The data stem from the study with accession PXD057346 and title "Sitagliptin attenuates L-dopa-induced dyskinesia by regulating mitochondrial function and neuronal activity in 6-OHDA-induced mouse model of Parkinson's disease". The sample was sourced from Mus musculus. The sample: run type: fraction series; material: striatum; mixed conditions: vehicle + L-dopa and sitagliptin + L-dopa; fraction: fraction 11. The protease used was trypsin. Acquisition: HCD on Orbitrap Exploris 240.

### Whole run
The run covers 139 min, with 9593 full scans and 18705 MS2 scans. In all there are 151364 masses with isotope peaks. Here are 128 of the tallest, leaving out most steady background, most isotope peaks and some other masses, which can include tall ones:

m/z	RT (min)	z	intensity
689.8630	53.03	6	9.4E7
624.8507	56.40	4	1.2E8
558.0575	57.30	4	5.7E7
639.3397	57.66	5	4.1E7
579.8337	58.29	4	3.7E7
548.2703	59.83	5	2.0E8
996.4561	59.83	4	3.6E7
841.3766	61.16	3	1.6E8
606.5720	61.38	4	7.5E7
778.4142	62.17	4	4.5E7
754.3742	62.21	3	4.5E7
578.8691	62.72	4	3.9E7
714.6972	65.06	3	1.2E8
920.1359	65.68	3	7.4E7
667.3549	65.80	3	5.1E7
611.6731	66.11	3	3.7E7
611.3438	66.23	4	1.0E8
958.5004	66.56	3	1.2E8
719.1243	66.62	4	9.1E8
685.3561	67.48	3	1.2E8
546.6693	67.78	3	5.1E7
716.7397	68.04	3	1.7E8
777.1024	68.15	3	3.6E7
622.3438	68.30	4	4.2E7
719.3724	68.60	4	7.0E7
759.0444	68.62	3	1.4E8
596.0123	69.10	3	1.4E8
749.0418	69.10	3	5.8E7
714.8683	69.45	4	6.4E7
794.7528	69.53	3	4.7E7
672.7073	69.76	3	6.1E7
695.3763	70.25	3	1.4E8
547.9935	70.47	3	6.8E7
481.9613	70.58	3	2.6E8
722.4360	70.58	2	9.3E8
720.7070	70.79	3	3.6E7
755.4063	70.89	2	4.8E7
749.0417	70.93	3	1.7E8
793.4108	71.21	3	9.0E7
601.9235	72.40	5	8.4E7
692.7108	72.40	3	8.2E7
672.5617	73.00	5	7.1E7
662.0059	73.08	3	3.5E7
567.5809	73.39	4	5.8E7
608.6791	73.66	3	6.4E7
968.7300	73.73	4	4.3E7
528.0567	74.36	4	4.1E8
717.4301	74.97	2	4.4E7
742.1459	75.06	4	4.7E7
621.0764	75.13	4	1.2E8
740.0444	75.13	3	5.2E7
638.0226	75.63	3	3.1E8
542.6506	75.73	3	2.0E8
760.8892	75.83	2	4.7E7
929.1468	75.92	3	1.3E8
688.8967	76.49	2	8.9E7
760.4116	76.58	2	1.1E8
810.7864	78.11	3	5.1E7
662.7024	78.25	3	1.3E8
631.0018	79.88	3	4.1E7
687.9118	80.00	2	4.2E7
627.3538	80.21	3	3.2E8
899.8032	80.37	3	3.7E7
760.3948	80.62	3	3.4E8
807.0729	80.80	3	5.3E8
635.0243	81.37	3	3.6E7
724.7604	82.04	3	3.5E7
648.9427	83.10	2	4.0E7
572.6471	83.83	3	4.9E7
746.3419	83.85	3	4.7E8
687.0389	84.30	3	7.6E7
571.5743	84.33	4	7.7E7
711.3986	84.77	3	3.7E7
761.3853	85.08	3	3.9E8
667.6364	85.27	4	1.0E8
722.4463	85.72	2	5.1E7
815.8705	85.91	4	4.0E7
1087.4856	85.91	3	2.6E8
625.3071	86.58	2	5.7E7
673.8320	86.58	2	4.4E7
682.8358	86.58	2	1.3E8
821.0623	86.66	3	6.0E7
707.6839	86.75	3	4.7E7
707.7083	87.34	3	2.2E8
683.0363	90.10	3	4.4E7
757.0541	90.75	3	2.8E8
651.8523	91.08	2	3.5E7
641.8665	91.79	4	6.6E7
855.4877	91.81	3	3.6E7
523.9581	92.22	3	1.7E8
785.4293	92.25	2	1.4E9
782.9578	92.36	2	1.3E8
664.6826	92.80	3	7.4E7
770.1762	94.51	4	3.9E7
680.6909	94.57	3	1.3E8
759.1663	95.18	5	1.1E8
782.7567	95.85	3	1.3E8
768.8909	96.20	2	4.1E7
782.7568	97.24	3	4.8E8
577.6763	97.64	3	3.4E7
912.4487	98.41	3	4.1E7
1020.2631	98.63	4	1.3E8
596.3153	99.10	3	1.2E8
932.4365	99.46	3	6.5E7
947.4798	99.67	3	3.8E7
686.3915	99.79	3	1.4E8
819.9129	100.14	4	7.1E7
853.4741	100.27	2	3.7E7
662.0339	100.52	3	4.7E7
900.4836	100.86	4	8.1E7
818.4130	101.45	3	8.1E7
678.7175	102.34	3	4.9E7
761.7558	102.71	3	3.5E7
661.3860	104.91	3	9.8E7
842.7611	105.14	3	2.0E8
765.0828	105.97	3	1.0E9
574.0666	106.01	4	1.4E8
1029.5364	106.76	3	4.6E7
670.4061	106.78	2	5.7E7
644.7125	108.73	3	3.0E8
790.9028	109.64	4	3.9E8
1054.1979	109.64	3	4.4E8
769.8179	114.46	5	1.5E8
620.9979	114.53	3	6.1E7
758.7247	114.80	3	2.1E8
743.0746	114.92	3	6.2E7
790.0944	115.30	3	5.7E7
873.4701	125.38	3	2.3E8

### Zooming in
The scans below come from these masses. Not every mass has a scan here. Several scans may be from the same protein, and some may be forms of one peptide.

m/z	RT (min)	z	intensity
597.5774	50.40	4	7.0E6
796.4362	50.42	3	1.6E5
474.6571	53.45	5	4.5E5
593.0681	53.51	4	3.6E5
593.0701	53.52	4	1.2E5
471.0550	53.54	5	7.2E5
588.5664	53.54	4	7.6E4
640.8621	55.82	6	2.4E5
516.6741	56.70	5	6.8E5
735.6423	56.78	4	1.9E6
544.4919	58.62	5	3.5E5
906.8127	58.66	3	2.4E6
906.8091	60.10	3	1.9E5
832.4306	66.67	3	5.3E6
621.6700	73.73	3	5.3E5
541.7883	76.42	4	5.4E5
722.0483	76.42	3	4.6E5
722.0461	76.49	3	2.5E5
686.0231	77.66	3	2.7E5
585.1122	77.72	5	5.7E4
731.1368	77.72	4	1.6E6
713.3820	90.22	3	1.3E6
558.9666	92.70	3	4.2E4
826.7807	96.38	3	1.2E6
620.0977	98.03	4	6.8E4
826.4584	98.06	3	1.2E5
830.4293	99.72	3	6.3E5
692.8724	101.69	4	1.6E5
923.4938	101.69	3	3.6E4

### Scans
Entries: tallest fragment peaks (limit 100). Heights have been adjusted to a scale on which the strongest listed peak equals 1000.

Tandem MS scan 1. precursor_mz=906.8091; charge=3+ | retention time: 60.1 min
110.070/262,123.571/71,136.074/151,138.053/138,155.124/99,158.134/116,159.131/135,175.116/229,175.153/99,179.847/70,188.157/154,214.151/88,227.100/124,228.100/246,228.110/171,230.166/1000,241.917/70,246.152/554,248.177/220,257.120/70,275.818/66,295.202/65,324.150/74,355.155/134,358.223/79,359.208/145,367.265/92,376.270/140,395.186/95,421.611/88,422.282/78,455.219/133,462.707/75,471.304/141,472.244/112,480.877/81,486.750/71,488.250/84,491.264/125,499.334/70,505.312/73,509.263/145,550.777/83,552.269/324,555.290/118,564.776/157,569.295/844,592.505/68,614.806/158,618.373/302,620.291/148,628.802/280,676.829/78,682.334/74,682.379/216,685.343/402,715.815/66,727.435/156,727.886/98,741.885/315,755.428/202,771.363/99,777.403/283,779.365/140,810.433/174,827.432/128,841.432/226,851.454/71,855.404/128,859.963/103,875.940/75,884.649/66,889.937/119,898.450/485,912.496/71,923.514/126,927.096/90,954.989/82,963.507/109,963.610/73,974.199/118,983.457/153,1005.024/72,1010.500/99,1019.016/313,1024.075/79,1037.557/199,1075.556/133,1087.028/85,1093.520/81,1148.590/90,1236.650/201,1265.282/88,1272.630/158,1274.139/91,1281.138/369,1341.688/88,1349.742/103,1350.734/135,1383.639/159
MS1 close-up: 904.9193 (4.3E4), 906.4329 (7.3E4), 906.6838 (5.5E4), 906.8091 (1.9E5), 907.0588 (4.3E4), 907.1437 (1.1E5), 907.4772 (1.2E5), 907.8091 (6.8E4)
Candidate peptides: {"[+229.1629]-EENNRQQQLLAQNLQLPPEAR": 0.99}
Identified fragments:
y1	175.12
y2	246.15
y4	472.24
y5	569.30
y6	682.38
y7	810.43
y8	923.51
y9	1037.56
y11	1236.65
y12	1349.74
y15++	859.96
b1	359.21
b2	488.25
b7++	564.78
b8++	628.80
b9++	685.34
b10++	741.89
b11++	777.40
b12++	841.43
b13++	898.45
b14++	954.99
b15++	1019.02
b16++	1075.56
y4-NH3	455.22
y4-NH3++	228.11
y5-NH3	552.27
y10-NH3	1148.59
y15-NH3++	851.45
b5-NH3	855.40
b6-NH3	983.46
b8-NH3++	620.29
b9-NH3++	676.83
b13-NH3++	889.94
b15-NH3++	1010.50
PE internal	227.10
QQ internal	257.12
PPE internal	324.15
PPEA internal	395.19
intact tag	230.17
y12 isotope	1350.73

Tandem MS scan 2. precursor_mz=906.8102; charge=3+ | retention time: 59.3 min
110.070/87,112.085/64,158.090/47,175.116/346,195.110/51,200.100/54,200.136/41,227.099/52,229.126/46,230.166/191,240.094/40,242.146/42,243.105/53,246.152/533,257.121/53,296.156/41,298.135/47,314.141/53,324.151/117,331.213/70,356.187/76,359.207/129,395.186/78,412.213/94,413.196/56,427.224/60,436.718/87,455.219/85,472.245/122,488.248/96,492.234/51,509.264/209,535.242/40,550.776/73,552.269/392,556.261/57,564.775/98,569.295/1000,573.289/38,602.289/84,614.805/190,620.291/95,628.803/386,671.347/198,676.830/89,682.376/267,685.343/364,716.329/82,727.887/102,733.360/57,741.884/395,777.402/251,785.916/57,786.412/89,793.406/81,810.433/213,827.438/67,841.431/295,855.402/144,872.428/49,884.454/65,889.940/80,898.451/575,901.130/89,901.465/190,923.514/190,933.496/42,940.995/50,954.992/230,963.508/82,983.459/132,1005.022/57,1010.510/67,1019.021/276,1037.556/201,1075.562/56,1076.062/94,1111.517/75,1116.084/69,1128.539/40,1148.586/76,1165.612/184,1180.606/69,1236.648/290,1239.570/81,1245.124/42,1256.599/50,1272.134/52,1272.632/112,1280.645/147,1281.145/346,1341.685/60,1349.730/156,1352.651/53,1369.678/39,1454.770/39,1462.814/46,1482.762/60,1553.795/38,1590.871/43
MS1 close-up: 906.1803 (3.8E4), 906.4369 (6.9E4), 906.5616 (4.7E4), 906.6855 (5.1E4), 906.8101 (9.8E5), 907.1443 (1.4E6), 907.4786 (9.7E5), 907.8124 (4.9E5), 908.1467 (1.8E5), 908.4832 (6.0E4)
Same precursor as scan 1. Recurring here: that scan's y4, y5, y6, y7, y8, y9, y11 and y12.
Candidate peptides: {"[+229.1629]-EENNRQQQLLAQNLQLPPEAR": 0.99}
Identified fragments:
y1	175.12
y2	246.15
y4	472.25
y5	569.30
y6	682.38
y7	810.43
y8	923.51
y9	1037.56
y10	1165.61
y11	1236.65
y12	1349.73
y13	1462.81
y14	1590.87
y19++	1116.08
y20++	1180.61
b1	359.21
b2	488.25
b3	602.29
b4	716.33
b5	872.43
b5++	436.72
b7	1128.54
b7++	564.78
b8	1256.60
b8++	628.80
b9	1369.68
b9++	685.34
b10	1482.76
b10++	741.88
b11	1553.80
b11++	777.40
b12++	841.43
b13++	898.45
b14++	954.99
b15++	1019.02
b16++	1075.56
y1-NH3	158.09
y2-NH3	229.13
y4-NH3	455.22
y5-NH3	552.27
y7-NH3	793.41
y10-NH3	1148.59
b5-NH3	855.40
b6-NH3	983.46
b6-NH3++	492.23
b7-NH3	1111.52
b7-NH3++	556.26
b8-NH3	1239.57
b8-NH3++	620.29
b9-NH3	1352.65
b9-NH3++	676.83
b13-NH3++	889.94
b15-NH3++	1010.51
a1	331.21
a9	1341.69
a10	1454.77
precursor-NH3+++	901.13
PP internal	195.11
AQ internal	200.10
PE internal	227.10
QL internal	242.15
QN internal	243.11
QQ internal	257.12
PEA internal	298.14
AQN internal	314.14
PPE internal	324.15
QNL internal	356.19
PPEA internal	395.19
LAQN internal	427.22
immonium R-NH3	112.09
intact tag	230.17
precursor-NH3+++ isotope	901.47
b16++ isotope	1076.06

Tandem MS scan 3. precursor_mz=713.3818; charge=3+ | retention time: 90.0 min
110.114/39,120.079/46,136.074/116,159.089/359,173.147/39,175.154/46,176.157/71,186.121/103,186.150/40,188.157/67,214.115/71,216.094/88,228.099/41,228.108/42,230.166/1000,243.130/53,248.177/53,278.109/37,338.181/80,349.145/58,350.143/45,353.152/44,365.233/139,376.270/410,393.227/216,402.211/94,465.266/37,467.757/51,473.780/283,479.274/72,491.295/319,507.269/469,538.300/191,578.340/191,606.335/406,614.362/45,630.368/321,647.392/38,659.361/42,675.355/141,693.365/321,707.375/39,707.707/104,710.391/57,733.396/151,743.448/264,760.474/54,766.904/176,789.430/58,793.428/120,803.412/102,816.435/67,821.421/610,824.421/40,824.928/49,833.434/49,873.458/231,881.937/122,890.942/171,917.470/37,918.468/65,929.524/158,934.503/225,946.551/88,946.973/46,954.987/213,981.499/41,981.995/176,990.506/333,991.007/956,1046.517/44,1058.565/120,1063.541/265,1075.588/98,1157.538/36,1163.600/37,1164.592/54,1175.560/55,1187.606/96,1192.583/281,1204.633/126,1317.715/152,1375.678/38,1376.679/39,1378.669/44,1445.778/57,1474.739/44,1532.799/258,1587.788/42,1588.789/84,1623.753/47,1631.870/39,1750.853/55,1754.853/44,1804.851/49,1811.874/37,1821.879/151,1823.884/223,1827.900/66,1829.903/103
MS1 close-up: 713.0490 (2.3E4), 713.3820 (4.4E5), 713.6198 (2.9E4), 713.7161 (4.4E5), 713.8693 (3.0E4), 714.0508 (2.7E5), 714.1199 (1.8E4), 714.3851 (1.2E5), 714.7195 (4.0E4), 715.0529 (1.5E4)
Candidate peptides: {"[+229.1629]-YNVSQLEEWLRDK[+229.1629]": 0.99}
Identified fragments:
y1	376.27
y2	491.30
y3	647.39
y4	760.47
y5	946.55
y5++	473.78
y6	1075.59
y6++	538.30
y7	1204.63
y8	1317.72
y8++	659.36
y9	1445.78
y10	1532.80
y10++	766.90
y11	1631.87
y11++	816.44
y12++	873.46
b1	393.23
b2	507.27
b3	606.34
b4	693.37
b5	821.42
b6	934.50
b7	1063.54
b8	1192.58
b9	1378.67
b11++	824.42
b12++	881.94
y3-NH3	630.37
y4-NH3	743.45
y5-NH3	929.52
y5-NH3++	465.27
y6-NH3	1058.57
y7-NH3	1187.61
b4-H2O	675.36
b5-H2O	803.41
b6-NH3	917.47
b7-NH3	1046.52
b8-NH3	1175.56
a1	365.23
a2	479.27
a3	578.34
a5	793.43
a8	1164.59
precursor-H2O+++	707.38
precursor-NH3+++	707.71
NV-CO internal	186.12
NV internal	214.12
SQ internal	216.09
LE internal	243.13
immonium Y	136.07
immonium W	159.09
intact tag	230.17
b11++ isotope	824.93

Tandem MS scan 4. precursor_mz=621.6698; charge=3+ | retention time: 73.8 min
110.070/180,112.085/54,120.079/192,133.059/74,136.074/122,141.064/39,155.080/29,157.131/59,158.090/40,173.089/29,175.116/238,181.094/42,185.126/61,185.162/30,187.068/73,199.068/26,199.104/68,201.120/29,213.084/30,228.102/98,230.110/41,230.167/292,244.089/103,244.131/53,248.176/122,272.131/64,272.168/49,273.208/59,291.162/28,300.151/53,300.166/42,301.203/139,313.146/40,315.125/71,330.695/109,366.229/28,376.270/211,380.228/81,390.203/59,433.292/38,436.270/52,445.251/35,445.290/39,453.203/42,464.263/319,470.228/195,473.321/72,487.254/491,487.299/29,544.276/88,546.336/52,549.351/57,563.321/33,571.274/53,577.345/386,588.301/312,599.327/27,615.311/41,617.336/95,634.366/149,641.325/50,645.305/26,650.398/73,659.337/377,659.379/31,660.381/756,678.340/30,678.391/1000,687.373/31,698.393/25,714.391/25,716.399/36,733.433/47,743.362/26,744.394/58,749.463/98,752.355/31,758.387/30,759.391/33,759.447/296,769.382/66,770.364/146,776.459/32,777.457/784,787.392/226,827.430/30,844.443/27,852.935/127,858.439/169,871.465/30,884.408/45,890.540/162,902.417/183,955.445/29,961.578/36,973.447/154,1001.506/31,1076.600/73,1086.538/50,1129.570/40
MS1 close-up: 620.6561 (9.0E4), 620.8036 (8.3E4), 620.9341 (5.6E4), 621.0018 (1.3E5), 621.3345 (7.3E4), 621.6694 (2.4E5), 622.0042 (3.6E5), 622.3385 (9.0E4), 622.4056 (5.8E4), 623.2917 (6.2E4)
Candidate peptides: {"[+229.1629]-AYLTVLADQATPTNR": 0.99}
Identified fragments:
y1	175.12
y3	390.20
y4	487.25
y4++	244.13
y5	588.30
y6	659.34
y7	787.39
y8	902.42
y9	973.45
y10	1086.54
b1	301.20
b2	464.26
b3	577.35
b4	678.39
b5	777.46
b6	890.54
b7	961.58
b8	1076.60
y1-NH3	158.09
y2-NH3	272.13
y4-NH3	470.23
y5-NH3	571.27
y6-H2O	641.33
y7-H2O	769.38
y7-NH3	770.36
y8-H2O	884.41
y9-H2O	955.45
b4-H2O	660.38
b5-H2O	759.45
a1	273.21
a2	436.27
a3	549.35
a4	650.40
a5	749.46
AT-H2O internal	155.08
LA-CO internal	157.13
AT internal	173.09
TP-H2O internal	181.09
LA internal	185.13
AD internal	187.07
TP internal	199.10
TV internal	201.12
DQ internal	244.09
LAD internal	300.15
PTN internal	313.15
ADQ internal	315.13
immonium R-NH3	112.09
immonium Y	136.07
intact tag	230.17

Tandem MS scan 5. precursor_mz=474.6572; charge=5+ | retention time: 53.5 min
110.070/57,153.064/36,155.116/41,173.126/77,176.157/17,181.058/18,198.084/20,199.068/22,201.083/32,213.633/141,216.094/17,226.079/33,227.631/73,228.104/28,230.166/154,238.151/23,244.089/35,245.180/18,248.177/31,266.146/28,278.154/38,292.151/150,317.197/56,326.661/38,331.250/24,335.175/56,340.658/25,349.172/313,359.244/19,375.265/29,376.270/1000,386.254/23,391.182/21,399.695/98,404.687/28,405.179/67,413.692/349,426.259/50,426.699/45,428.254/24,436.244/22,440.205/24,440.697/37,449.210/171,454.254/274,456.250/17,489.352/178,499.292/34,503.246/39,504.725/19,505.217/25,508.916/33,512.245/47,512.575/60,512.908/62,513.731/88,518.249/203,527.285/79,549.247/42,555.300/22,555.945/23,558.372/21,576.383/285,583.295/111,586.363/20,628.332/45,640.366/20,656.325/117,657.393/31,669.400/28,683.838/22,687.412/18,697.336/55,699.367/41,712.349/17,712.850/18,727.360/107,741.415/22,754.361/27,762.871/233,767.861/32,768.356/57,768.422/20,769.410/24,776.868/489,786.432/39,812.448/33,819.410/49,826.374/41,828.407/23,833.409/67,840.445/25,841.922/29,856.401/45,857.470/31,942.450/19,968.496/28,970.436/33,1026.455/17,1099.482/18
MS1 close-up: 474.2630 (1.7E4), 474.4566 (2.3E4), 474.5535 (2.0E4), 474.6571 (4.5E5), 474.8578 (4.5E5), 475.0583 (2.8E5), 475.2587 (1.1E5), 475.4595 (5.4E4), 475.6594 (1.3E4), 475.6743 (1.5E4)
Candidate peptides: {"[+229.1629]-SHENEAEALRGEIQSLK[+229.1629]": 0.99}
Identified fragments:
y1	376.27
y2	489.35
y2++	245.18
y3	576.38
b1	317.20
b2	454.25
b2++	227.63
b3	583.30
b3++	292.15
b4	697.34
b4++	349.17
b5	826.37
b5++	413.69
b6++	449.21
b7	1026.46
b7++	513.73
b8++	549.25
b10++	683.84
b11++	712.35
b12++	776.87
b12+++	518.25
b13++	833.41
b13+++	555.95
y1-NH3	359.24
y3-H2O	558.37
y4-NH3	687.41
b2-H2O	436.24
b4-NH3++	340.66
b5-H2O++	404.69
b5-NH3++	405.18
b6-H2O++	440.21
b6-NH3++	440.70
b7-H2O++	504.73
b7-NH3++	505.22
b12-H2O++	767.86
b12-NH3++	768.36
a2	426.26
a3	555.30
QS-H2O internal	198.08
EA internal	201.08
QS internal	216.09
EN-H2O internal	226.08
EN internal	244.09
LRGE internal	456.25
immonium H	110.07
intact tag	230.17
b11++ isotope	712.85

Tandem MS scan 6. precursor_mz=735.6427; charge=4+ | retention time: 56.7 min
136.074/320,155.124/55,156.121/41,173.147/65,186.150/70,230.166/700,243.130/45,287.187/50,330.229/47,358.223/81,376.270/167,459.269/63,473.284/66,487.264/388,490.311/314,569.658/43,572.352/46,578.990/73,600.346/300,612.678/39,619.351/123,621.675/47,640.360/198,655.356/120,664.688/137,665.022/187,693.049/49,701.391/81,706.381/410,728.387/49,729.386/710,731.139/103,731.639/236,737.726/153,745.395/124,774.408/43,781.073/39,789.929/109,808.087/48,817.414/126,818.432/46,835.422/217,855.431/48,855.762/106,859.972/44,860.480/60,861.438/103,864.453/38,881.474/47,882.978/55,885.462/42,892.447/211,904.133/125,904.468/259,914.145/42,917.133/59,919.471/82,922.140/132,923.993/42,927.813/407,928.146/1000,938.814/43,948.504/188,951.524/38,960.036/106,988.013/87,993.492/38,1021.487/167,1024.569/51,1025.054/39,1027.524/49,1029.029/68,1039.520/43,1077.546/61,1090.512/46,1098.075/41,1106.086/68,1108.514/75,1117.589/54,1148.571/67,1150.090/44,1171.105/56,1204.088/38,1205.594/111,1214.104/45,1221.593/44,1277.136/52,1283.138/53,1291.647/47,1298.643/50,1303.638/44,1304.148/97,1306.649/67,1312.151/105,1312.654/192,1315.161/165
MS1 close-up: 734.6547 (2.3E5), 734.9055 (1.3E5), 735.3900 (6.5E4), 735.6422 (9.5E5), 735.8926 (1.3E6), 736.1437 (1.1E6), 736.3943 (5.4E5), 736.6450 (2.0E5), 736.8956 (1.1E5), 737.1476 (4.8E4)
Candidate peptides: {"[+229.1629]-GAELEYESLK[+229.1629]RQELESENK[+229.1629]": 0.99}
Identified fragments:
y1	376.27
y2	490.31
y3	619.35
y4	706.38
y5	835.42
y6	948.50
y7	1077.55
y8	1205.59
y10++	859.97
y12++	960.04
y12+++	640.36
y14++	1106.09
y14+++	737.73
y16+++	818.43
b1	287.19
b2	358.22
b3	487.26
b4	600.35
b5	729.39
b6	892.45
b7	1021.49
b8	1108.51
b9	1221.59
b10++	789.93
b11+++	578.99
b12+++	621.68
b13+++	664.69
b15++	1117.59
b15+++	745.40
b16+++	774.41
b18+++	855.43
y2-NH3	473.28
y5-H2O	817.41
y12-NH3++	951.52
b8-H2O	1090.51
b13-NH3++	988.01
a2	330.23
a3	459.27
a4	572.35
a5	701.39
a6	864.45
a7	993.49
precursor-H2O++++	731.14
EL internal	243.13
immonium Y	136.07
intact tag	230.17
b13+++ isotope	665.02
b18+++ isotope	855.76
y10++ isotope	860.48

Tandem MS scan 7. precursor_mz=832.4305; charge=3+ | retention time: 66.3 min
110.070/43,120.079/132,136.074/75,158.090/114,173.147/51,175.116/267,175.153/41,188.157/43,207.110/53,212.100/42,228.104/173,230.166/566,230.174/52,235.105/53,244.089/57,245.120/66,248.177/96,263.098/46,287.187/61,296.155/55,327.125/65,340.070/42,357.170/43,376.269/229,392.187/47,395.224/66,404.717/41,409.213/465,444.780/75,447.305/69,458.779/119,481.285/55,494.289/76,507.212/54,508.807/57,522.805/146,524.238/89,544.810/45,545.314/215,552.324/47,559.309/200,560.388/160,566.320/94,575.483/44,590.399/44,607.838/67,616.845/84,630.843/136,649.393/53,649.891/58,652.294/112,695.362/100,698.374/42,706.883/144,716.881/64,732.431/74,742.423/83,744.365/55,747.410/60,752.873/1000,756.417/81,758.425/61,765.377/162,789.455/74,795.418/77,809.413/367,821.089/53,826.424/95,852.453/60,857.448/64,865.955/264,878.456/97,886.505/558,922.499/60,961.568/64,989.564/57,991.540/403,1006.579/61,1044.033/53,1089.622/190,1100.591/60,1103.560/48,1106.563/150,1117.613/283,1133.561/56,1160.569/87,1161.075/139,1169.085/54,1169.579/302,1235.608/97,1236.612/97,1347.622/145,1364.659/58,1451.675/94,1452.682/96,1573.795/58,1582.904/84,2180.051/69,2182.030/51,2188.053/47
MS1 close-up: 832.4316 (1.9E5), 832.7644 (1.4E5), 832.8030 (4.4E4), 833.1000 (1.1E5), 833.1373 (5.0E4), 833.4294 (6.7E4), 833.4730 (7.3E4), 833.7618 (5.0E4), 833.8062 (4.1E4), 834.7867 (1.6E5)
Candidate peptides: {"[+229.1629]-GGSK[+229.1629]QQSEEDLLLQDFSR": 0.99}
Identified fragments:
y1	175.12
y3	409.21
y4	524.24
y5	652.29
y6	765.38
y7	878.46
y8	991.54
y9	1106.56
y10	1235.61
y11	1364.66
y12	1451.68
b1	287.19
b5++	458.78
b6++	522.81
b7++	566.32
b8++	630.84
b9++	695.36
b10++	752.87
b11++	809.41
b12++	865.96
b13++	922.50
b15++	1044.03
y1-NH3	158.09
y2-NH3	245.12
y3-NH3	392.19
y4-NH3	507.21
y11-NH3	1347.62
b10-NH3++	744.37
b12-NH3++	857.45
precursor-H2O+++	826.42
FS-CO internal	207.11
FS internal	235.11
QD internal	244.09
DF internal	263.10
LQD internal	357.17
immonium F	120.08
intact tag	230.17
y10 isotope	1236.61
y12 isotope	1452.68

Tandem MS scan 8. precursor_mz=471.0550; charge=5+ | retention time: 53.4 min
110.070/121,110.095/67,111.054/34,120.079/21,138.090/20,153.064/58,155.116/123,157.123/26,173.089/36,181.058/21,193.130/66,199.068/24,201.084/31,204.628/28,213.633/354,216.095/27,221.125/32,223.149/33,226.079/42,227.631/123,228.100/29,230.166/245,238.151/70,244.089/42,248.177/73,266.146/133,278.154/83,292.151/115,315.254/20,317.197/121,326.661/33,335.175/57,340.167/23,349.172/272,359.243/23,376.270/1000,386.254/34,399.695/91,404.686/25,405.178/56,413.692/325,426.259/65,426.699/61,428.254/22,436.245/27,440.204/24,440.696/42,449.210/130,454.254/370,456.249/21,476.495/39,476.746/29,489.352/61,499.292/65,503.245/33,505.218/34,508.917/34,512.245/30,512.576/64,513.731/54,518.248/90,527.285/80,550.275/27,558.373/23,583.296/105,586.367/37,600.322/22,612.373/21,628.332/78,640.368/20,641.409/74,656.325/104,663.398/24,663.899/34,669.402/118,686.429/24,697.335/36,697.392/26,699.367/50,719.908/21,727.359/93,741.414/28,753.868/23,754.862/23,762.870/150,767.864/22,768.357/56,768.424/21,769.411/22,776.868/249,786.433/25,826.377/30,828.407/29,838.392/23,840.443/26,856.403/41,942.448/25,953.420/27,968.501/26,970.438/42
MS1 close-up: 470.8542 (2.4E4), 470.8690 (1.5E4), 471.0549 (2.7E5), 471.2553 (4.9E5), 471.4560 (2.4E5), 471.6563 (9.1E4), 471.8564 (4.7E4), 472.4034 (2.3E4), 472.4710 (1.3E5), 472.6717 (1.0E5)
Compared with scan 5, the neutral mass is about 18.01 Da lighter. Recurring here: that scan's b5, b5++, b6++, b7++, b12++, b12+++, y1 and y2. Shifted by that mass: scan 5's y3 to 558.37.
Candidate peptides: {"[+229.1629]-SHENEAEALRGEIQS[-18.0106]LK[+229.1629]": 0.90}
Identified fragments:
y1	376.27
y2	489.35
y3	558.37
y4	686.43
y10++	663.40
b1	317.20
b2	454.25
b2++	227.63
b3	583.30
b3++	292.15
b4	697.34
b4++	349.17
b5	826.38
b5++	413.69
b6++	449.21
b7++	513.73
b12++	776.87
b12+++	518.25
y1-NH3	359.24
y4-NH3	669.40
b2-H2O	436.25
b4-H2O++	340.17
b5-H2O++	404.69
b5-NH3++	405.18
b6-H2O++	440.20
b6-NH3++	440.70
b7-NH3++	505.22
b12-H2O++	767.86
b12-NH3++	768.36
a2	426.26
EA-CO internal	173.09
EA internal	201.08
EN-CO internal	216.10
EN-H2O internal	226.08
EN internal	244.09
LRGE internal	456.25
immonium H	110.07
intact tag	230.17
y10++ isotope	663.90

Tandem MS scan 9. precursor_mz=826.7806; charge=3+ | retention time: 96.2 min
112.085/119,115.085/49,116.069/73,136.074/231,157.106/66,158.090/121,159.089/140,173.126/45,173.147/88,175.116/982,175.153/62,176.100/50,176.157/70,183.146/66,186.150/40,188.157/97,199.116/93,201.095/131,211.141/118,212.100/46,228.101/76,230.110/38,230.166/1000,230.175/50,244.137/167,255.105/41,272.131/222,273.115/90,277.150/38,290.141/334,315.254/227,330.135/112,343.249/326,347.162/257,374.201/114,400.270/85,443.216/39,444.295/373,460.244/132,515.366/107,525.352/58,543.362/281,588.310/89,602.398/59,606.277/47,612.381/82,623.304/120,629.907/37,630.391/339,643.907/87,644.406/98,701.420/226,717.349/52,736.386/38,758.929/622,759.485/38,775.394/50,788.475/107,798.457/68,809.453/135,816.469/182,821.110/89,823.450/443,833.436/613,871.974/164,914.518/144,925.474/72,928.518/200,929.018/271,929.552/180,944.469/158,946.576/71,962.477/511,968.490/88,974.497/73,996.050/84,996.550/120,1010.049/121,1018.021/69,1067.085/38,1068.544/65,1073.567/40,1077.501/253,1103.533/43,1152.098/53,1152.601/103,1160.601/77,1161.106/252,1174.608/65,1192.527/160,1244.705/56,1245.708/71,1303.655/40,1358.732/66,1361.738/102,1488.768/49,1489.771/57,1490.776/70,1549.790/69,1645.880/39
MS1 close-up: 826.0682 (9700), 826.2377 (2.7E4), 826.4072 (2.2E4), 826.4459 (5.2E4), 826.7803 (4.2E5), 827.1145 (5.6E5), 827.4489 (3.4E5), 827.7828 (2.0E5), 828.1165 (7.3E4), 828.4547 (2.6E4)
Candidate peptides: {"[+229.1629]-LTVSWLK[+229.1629]DDEPLYIGN[+0.9840]R": 0.99}
Identified fragments:
y1	175.12
y2	290.14
y3	347.16
y4	460.24
y5	623.30
y6	736.39
y7	833.44
y8	962.48
y9	1077.50
y10	1192.53
y11	1549.79
y11++	775.39
y14++	968.49
y15++	1018.02
y16++	1068.54
b1	343.25
b2	444.30
b3	543.36
b4	630.39
b5	816.47
b6	929.55
b7++	643.91
b8++	701.42
b9++	758.93
b10	1645.88
b10++	823.45
b11++	871.97
b12++	928.52
b13++	1010.05
b16++	1152.60
y1-H2O	157.11
y1-NH3	158.09
y2-H2O	272.13
y2-NH3	273.12
y3-NH3	330.14
y4-NH3	443.22
y5-NH3	606.28
y8-H2O	944.47
b3-H2O	525.35
b4-H2O	612.38
b5-H2O	798.46
a1	315.25
a3	515.37
a4	602.40
a5	788.48
precursor-NH3+++	821.11
PL-CO internal	183.15
PL internal	211.14
LY internal	277.15
PLY internal	374.20
K[+229.1629]DD internal	588.31
K[+229.1629]DDE internal	717.35
immonium R-NH3	112.09
immonium Y	136.07
immonium W	159.09
intact tag	230.17
b7++ isotope	644.41
b12++ isotope	929.02

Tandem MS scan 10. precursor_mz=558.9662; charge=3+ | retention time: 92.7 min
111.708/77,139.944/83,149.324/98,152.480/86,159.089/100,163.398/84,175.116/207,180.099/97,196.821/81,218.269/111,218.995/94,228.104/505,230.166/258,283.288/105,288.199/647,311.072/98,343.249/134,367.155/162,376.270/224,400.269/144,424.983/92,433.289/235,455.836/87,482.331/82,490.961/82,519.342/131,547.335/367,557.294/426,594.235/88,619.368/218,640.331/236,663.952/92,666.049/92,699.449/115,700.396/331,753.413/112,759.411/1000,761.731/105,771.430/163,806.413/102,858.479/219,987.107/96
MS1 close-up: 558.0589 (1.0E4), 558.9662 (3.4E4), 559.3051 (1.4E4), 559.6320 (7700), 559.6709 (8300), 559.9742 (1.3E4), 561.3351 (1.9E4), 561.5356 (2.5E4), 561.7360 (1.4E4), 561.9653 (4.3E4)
Candidate peptides: {"[+229.1629]-LGFPDVIM[+15.9949]PGDIR": 0.99}
Identified fragments:
y1	175.12
y2	288.20
y5	557.29
b1	343.25
b2	400.27
b3	547.34
b5	759.41
b6	858.48
y6-CH4SO	640.33
y7-CH4SO	753.41
a3	519.34
intact tag	230.17

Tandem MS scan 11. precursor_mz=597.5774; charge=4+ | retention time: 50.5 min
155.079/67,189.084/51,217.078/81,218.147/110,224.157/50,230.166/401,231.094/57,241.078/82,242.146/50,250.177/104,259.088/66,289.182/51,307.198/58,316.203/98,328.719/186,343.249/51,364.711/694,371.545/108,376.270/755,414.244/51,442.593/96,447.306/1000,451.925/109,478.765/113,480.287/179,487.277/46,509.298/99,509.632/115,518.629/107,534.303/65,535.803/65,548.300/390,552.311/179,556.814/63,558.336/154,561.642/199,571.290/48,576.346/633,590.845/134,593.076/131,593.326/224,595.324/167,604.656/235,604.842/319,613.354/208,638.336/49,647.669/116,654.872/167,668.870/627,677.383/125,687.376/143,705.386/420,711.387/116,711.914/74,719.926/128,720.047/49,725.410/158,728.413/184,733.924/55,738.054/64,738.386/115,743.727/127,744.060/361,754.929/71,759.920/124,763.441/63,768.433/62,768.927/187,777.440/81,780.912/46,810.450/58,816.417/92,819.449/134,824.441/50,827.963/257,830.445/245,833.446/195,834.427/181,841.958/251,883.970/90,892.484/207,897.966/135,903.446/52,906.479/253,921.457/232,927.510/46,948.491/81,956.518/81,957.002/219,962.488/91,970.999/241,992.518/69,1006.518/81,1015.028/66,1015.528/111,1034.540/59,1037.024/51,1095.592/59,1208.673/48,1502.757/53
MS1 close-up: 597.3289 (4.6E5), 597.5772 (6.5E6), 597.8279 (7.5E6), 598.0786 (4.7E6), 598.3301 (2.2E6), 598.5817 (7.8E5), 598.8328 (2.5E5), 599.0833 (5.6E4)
Candidate peptides: {"[+229.1629]-LRNDVERLQLSEEEAK[+229.1629]": 0.99}
Identified fragments:
y1	376.27
y2	447.31
y2++	224.16
y3	576.35
y4	705.39
y5	834.43
y6	921.46
y7	1034.54
y11++	780.91
y12++	830.45
b1	343.25
b2++	250.18
b3++	307.20
b4	728.41
b4++	364.71
b5++	414.24
b6	956.52
b6++	478.77
b7++	556.81
b7+++	371.55
b8++	613.35
b9++	677.38
b9+++	451.93
b10++	733.92
b11++	777.44
b11+++	518.63
b12++	841.96
b12+++	561.64
b13++	906.48
b13+++	604.66
b14++	971.00
b14+++	647.67
b15++	1006.52
y3-H2O	558.34
y4-H2O	687.38
y5-H2O	816.42
y6-H2O	903.45
b4-NH3	711.39
b5-NH3	810.45
b7-NH3	1095.59
b7-NH3++	548.30
b8-NH3	1208.67
b8-NH3++	604.84
b9-NH3++	668.87
b10-NH3++	725.41
b11-H2O++	768.43
b11-NH3++	768.93
b12-NH3++	833.45
b13-NH3++	897.97
b14-NH3++	962.49
precursor-H2O++++	593.08
precursor-NH3++++	593.33
SE-CO internal	189.08
SE internal	217.08
EE-CO internal	231.09
EE-H2O internal	241.08
LQ internal	242.15
EE internal	259.09
intact tag	230.17

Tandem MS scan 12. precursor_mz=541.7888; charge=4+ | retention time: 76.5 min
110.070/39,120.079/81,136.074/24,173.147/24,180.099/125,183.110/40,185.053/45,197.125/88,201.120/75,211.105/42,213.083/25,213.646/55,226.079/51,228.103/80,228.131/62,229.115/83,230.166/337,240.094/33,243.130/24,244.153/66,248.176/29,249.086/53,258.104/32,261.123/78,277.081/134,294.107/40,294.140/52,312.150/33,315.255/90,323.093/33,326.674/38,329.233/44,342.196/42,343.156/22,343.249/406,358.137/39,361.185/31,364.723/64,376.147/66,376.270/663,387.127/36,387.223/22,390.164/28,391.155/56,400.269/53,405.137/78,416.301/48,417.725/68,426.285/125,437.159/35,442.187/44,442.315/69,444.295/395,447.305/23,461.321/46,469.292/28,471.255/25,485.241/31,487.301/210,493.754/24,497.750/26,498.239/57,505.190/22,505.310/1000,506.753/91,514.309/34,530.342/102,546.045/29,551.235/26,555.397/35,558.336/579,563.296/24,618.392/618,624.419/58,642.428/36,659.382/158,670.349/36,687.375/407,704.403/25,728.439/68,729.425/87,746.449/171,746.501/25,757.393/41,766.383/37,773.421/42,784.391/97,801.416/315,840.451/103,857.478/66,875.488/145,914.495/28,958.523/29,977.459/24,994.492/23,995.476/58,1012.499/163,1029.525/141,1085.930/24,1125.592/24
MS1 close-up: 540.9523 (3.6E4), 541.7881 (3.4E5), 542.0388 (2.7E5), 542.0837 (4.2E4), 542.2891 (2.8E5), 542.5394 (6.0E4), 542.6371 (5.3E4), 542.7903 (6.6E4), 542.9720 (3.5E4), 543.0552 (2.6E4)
Candidate peptides: {"[+229.1629]-LTNENLDLM[+15.9949]EQLEK[+229.1629]": 0.99}
Identified fragments:
y1	376.27
y2	505.31
y3	618.39
y4	746.45
y5	875.49
b1	343.25
b2	444.30
b3	558.34
b4	687.38
b5	801.42
b6	914.50
b7	1029.53
y2-H2O	487.30
y2-H2O++	244.15
y4-H2O	728.44
y4-NH3	729.43
y4-H2O++	364.72
y5-H2O	857.48
y6-CH4SO	958.52
b2-H2O	426.29
b4-NH3	670.35
b5-NH3	784.39
b7-NH3	1012.50
a1	315.26
a2	416.30
a3	530.34
a4	659.38
a5	773.42
LD-CO internal	201.12
NL internal	228.13
LD internal	229.12
EQ-H2O internal	240.09
LE internal	243.13
M[+15.9949]E-CO internal	249.09
EQ internal	258.10
LM[+15.9949] internal	261.12
M[+15.9949]E internal	277.08
LDL internal	342.20
NLD internal	343.16
DLM[+15.9949] internal	376.15
M[+15.9949]EQ-H2O internal	387.13
LM[+15.9949]E internal	390.16
M[+15.9949]EQ internal	405.14
DLM[+15.9949]E internal	505.19
intact tag	230.17

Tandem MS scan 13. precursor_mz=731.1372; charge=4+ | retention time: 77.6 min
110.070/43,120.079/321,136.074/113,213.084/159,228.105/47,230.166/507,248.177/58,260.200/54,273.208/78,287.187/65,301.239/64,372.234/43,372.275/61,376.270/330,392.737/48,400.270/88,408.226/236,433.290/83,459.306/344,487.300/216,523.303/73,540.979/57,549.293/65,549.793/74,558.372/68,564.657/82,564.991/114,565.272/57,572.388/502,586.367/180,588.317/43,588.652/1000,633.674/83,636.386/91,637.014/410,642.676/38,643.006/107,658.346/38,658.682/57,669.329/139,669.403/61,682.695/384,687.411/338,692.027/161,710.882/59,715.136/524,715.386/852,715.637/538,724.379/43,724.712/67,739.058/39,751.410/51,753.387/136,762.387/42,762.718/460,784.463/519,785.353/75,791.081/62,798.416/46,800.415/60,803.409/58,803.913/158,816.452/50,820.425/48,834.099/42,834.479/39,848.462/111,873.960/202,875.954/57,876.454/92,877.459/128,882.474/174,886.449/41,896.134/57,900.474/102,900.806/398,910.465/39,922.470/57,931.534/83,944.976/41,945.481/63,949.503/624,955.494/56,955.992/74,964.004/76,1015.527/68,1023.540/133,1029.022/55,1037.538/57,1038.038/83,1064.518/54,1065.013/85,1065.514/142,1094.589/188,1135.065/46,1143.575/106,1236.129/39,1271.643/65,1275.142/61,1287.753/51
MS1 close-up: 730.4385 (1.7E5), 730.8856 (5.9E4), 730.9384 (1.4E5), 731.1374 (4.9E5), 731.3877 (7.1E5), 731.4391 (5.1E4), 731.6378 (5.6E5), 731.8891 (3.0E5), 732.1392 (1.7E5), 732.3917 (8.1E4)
Candidate peptides: {"[+229.1629]-GLSVTFDGK[+229.1629]REDYFPDLM[+15.9949]K[+229.1629]": 0.99}
Identified fragments:
y1	376.27
y2	523.30
y3	636.39
y4	751.41
y5	848.46
y12+++	658.35
b1	287.19
b2	400.27
b3	487.30
b4	586.37
b5	687.41
b6	834.48
b7	949.50
b12++	882.47
b12+++	588.65
b13++	964.00
b13+++	643.01
b14++	1037.54
b14+++	692.03
b15+++	724.38
b16++	1143.58
b16+++	762.72
b17+++	800.42
y3-CH4SO	572.39
y5-CH4SO	784.46
y6-CH4SO	931.53
y7-CH4SO	1094.59
b5-H2O	669.40
b11-NH3++	816.45
b12-NH3++	873.96
b13-NH3++	955.49
b14-NH3++	1029.02
b16-NH3++	1135.07
a2	372.28
a3	459.31
a4	558.37
precursor-CH4SO++++	715.14
immonium F	120.08
immonium Y	136.07
intact tag	230.17
y12+++ isotope	658.68
precursor-CH4SO++++ isotope	715.39
precursor-CH4SO++++ 2nd isotope	715.64
b15+++ isotope	724.71
b13-NH3++ isotope	955.99
b14++ isotope	1038.04

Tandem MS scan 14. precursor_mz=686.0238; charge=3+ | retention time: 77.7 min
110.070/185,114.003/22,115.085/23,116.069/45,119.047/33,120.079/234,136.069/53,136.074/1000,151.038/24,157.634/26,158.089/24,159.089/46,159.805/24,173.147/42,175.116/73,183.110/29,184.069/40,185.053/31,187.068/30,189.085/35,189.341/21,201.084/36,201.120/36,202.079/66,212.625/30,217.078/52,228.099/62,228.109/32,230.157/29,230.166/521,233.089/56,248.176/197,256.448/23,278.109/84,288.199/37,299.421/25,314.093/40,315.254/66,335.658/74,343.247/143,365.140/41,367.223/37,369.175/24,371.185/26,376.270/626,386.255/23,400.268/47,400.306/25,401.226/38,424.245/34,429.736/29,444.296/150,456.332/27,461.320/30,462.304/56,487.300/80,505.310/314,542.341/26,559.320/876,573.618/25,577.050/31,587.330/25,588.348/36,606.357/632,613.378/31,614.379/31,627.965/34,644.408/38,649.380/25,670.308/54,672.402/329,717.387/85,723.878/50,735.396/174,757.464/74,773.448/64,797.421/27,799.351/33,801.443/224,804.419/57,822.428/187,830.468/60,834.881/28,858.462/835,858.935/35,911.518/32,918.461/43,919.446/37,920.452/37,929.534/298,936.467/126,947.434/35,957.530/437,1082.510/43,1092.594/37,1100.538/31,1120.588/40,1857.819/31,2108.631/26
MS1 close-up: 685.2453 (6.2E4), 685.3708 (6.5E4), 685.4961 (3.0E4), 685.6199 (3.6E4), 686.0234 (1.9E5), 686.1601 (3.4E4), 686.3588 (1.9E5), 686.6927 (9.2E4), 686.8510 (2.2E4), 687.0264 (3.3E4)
Candidate peptides: {"[+229.1629]-LTN[+0.9840]LEGVYNSETEK[+229.1629]": 0.99}
Identified fragments:
y1	376.27
y2	505.31
y3	606.36
y4	735.40
y5	822.43
y6	936.47
b1	343.25
b2	444.30
b3	559.32
b4	672.40
b5	801.44
b6	858.46
b7	957.53
b8	1120.59
y2-H2O	487.30
y3-H2O	588.35
y4-H2O	717.39
y5-H2O	804.42
y6-H2O	918.46
y6-NH3	919.45
y7-NH3	1082.51
a1	315.25
a4	644.41
a5	773.45
a6	830.47
a7	929.53
a8	1092.59
NS-H2O internal	184.07
EG internal	187.07
TN[+0.9840]-CO internal	189.09
NS internal	202.08
TN[+0.9840] internal	217.08
YN internal	278.11
YNS internal	365.14
immonium Y	136.07
intact tag	230.17
y6-NH3 isotope	920.45

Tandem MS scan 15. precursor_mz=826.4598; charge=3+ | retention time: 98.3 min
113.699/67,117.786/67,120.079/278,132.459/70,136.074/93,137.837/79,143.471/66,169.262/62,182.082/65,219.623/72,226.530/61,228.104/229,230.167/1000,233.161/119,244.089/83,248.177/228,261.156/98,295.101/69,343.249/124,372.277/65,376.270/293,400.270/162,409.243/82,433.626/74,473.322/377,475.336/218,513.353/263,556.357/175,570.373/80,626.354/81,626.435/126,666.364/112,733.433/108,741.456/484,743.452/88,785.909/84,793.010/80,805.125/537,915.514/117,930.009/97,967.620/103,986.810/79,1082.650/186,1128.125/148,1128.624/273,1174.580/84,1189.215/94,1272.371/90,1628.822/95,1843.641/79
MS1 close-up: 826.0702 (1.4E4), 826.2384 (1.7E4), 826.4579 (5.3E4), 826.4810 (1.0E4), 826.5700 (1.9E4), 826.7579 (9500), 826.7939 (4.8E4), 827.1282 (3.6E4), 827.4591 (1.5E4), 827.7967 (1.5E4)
Candidate peptides: {"[+229.1629]-LGILDLLDEEC[+57.0215]K[+229.1629]M[+15.9949]PK[+229.1629]": 0.99}
Identified fragments:
y1	376.27
y2	473.32
b1	343.25
b2	400.27
b3	513.35
b4	626.44
b5	741.46
b7	967.62
b8	1082.65
y3-CH4SO	556.36
a2	372.28
precursor-CH4SO+++	805.13
intact tag	230.17

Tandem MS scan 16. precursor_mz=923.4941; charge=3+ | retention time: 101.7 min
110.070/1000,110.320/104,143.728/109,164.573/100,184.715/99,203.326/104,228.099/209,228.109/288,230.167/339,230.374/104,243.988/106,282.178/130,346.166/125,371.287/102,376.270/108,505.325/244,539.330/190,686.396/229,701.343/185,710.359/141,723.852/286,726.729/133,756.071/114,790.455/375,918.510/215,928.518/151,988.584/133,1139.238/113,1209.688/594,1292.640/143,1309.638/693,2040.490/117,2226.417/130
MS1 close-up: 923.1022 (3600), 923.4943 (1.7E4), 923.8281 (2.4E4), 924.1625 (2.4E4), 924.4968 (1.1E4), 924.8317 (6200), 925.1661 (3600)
Candidate peptides: {"FK[+229.1629]IGDQEFDHLPALLEFYK[+229.1629]": 0.99}
Identified fragments:
y1	376.27
y2	539.33
y3	686.40
y5	928.52
y8	1209.69
b2	505.33
b5	790.46
b6	918.51
b9	1309.64
b10++	723.85
LPA internal	282.18
immonium H	110.07
intact tag	230.17

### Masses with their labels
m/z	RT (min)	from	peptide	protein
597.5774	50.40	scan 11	[+229.1629]-LRNDVERLQLSEEEAK[+229.1629]	Myo5a
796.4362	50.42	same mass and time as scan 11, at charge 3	[+229.1629]-LRNDVERLQLSEEEAK[+229.1629]	Myo5a
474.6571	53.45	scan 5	[+229.1629]-SHENEAEALRGEIQSLK[+229.1629]	Myo5a
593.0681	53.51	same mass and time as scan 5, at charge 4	[+229.1629]-SHENEAEALRGEIQSLK[+229.1629]	Myo5a
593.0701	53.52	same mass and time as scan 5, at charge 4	[+229.1629]-SHENEAEALRGEIQSLK[+229.1629]	Myo5a
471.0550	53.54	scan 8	[+229.1629]-SHENEAEALRGEIQS[-18.0106]LK[+229.1629]	Myo5a
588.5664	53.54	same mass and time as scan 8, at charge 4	[+229.1629]-SHENEAEALRGEIQS[-18.0106]LK[+229.1629]	Myo5a
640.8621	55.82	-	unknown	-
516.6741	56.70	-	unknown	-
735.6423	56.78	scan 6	[+229.1629]-GAELEYESLK[+229.1629]RQELESENK[+229.1629]	Myo5a
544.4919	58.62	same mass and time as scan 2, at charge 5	[+229.1629]-EENNRQQQLLAQNLQLPPEAR	Myo5a
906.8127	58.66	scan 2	[+229.1629]-EENNRQQQLLAQNLQLPPEAR	Myo5a
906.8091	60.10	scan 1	[+229.1629]-EENNRQQQLLAQNLQLPPEAR	Myo5a
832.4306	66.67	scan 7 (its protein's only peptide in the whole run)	[+229.1629]-GGSK[+229.1629]QQSEEDLLLQDFSR	Ssr3 (rests on one peptide)
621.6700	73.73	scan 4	[+229.1629]-AYLTVLADQATPTNR	Nfasc
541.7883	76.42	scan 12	[+229.1629]-LTNENLDLM[+15.9949]EQLEK[+229.1629]	a variant or close relative of Myo5a
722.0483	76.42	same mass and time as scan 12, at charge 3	[+229.1629]-LTNENLDLM[+15.9949]EQLEK[+229.1629]	a variant or close relative of Myo5a
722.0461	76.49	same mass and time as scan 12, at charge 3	[+229.1629]-LTNENLDLM[+15.9949]EQLEK[+229.1629]	a variant or close relative of Myo5a
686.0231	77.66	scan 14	[+229.1629]-LTN[+0.9840]LEGVYNSETEK[+229.1629]	Myo5a
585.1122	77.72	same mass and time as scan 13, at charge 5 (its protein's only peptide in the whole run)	[+229.1629]-GLSVTFDGK[+229.1629]REDYFPDLM[+15.9949]K[+229.1629]	Setd3 (rests on one peptide)
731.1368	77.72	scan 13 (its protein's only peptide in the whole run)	[+229.1629]-GLSVTFDGK[+229.1629]REDYFPDLM[+15.9949]K[+229.1629]	Setd3 (rests on one peptide)
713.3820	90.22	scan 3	[+229.1629]-YNVSQLEEWLRDK[+229.1629]	Myo5a
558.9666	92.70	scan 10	[+229.1629]-LGFPDVIM[+15.9949]PGDIR	Dock3
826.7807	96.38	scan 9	[+229.1629]-LTVSWLK[+229.1629]DDEPLYIGN[+0.9840]R	Nfasc
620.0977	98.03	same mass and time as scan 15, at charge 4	[+229.1629]-LGILDLLDEEC[+57.0215]K[+229.1629]M[+15.9949]PK[+229.1629]	Myo5a
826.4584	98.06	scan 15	[+229.1629]-LGILDLLDEEC[+57.0215]K[+229.1629]M[+15.9949]PK[+229.1629]	Myo5a
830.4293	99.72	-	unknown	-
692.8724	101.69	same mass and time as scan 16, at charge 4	FK[+229.1629]IGDQEFDHLPALLEFYK[+229.1629]	Crkl
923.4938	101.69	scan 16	FK[+229.1629]IGDQEFDHLPALLEFYK[+229.1629]	Crkl

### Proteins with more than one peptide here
- Scans 1, 2, 3, 5, 6, 8, 11, 12, 14 and 15: 8 peptides of Unconventional myosin-Va (Myo5a, Q99104) or of its close relatives.
- Scans 4 and 9: 2 peptides of Neurofascin (Nfasc, Q810U3). These scans cover residues 553-569 and 605-619 of its 1240 residues.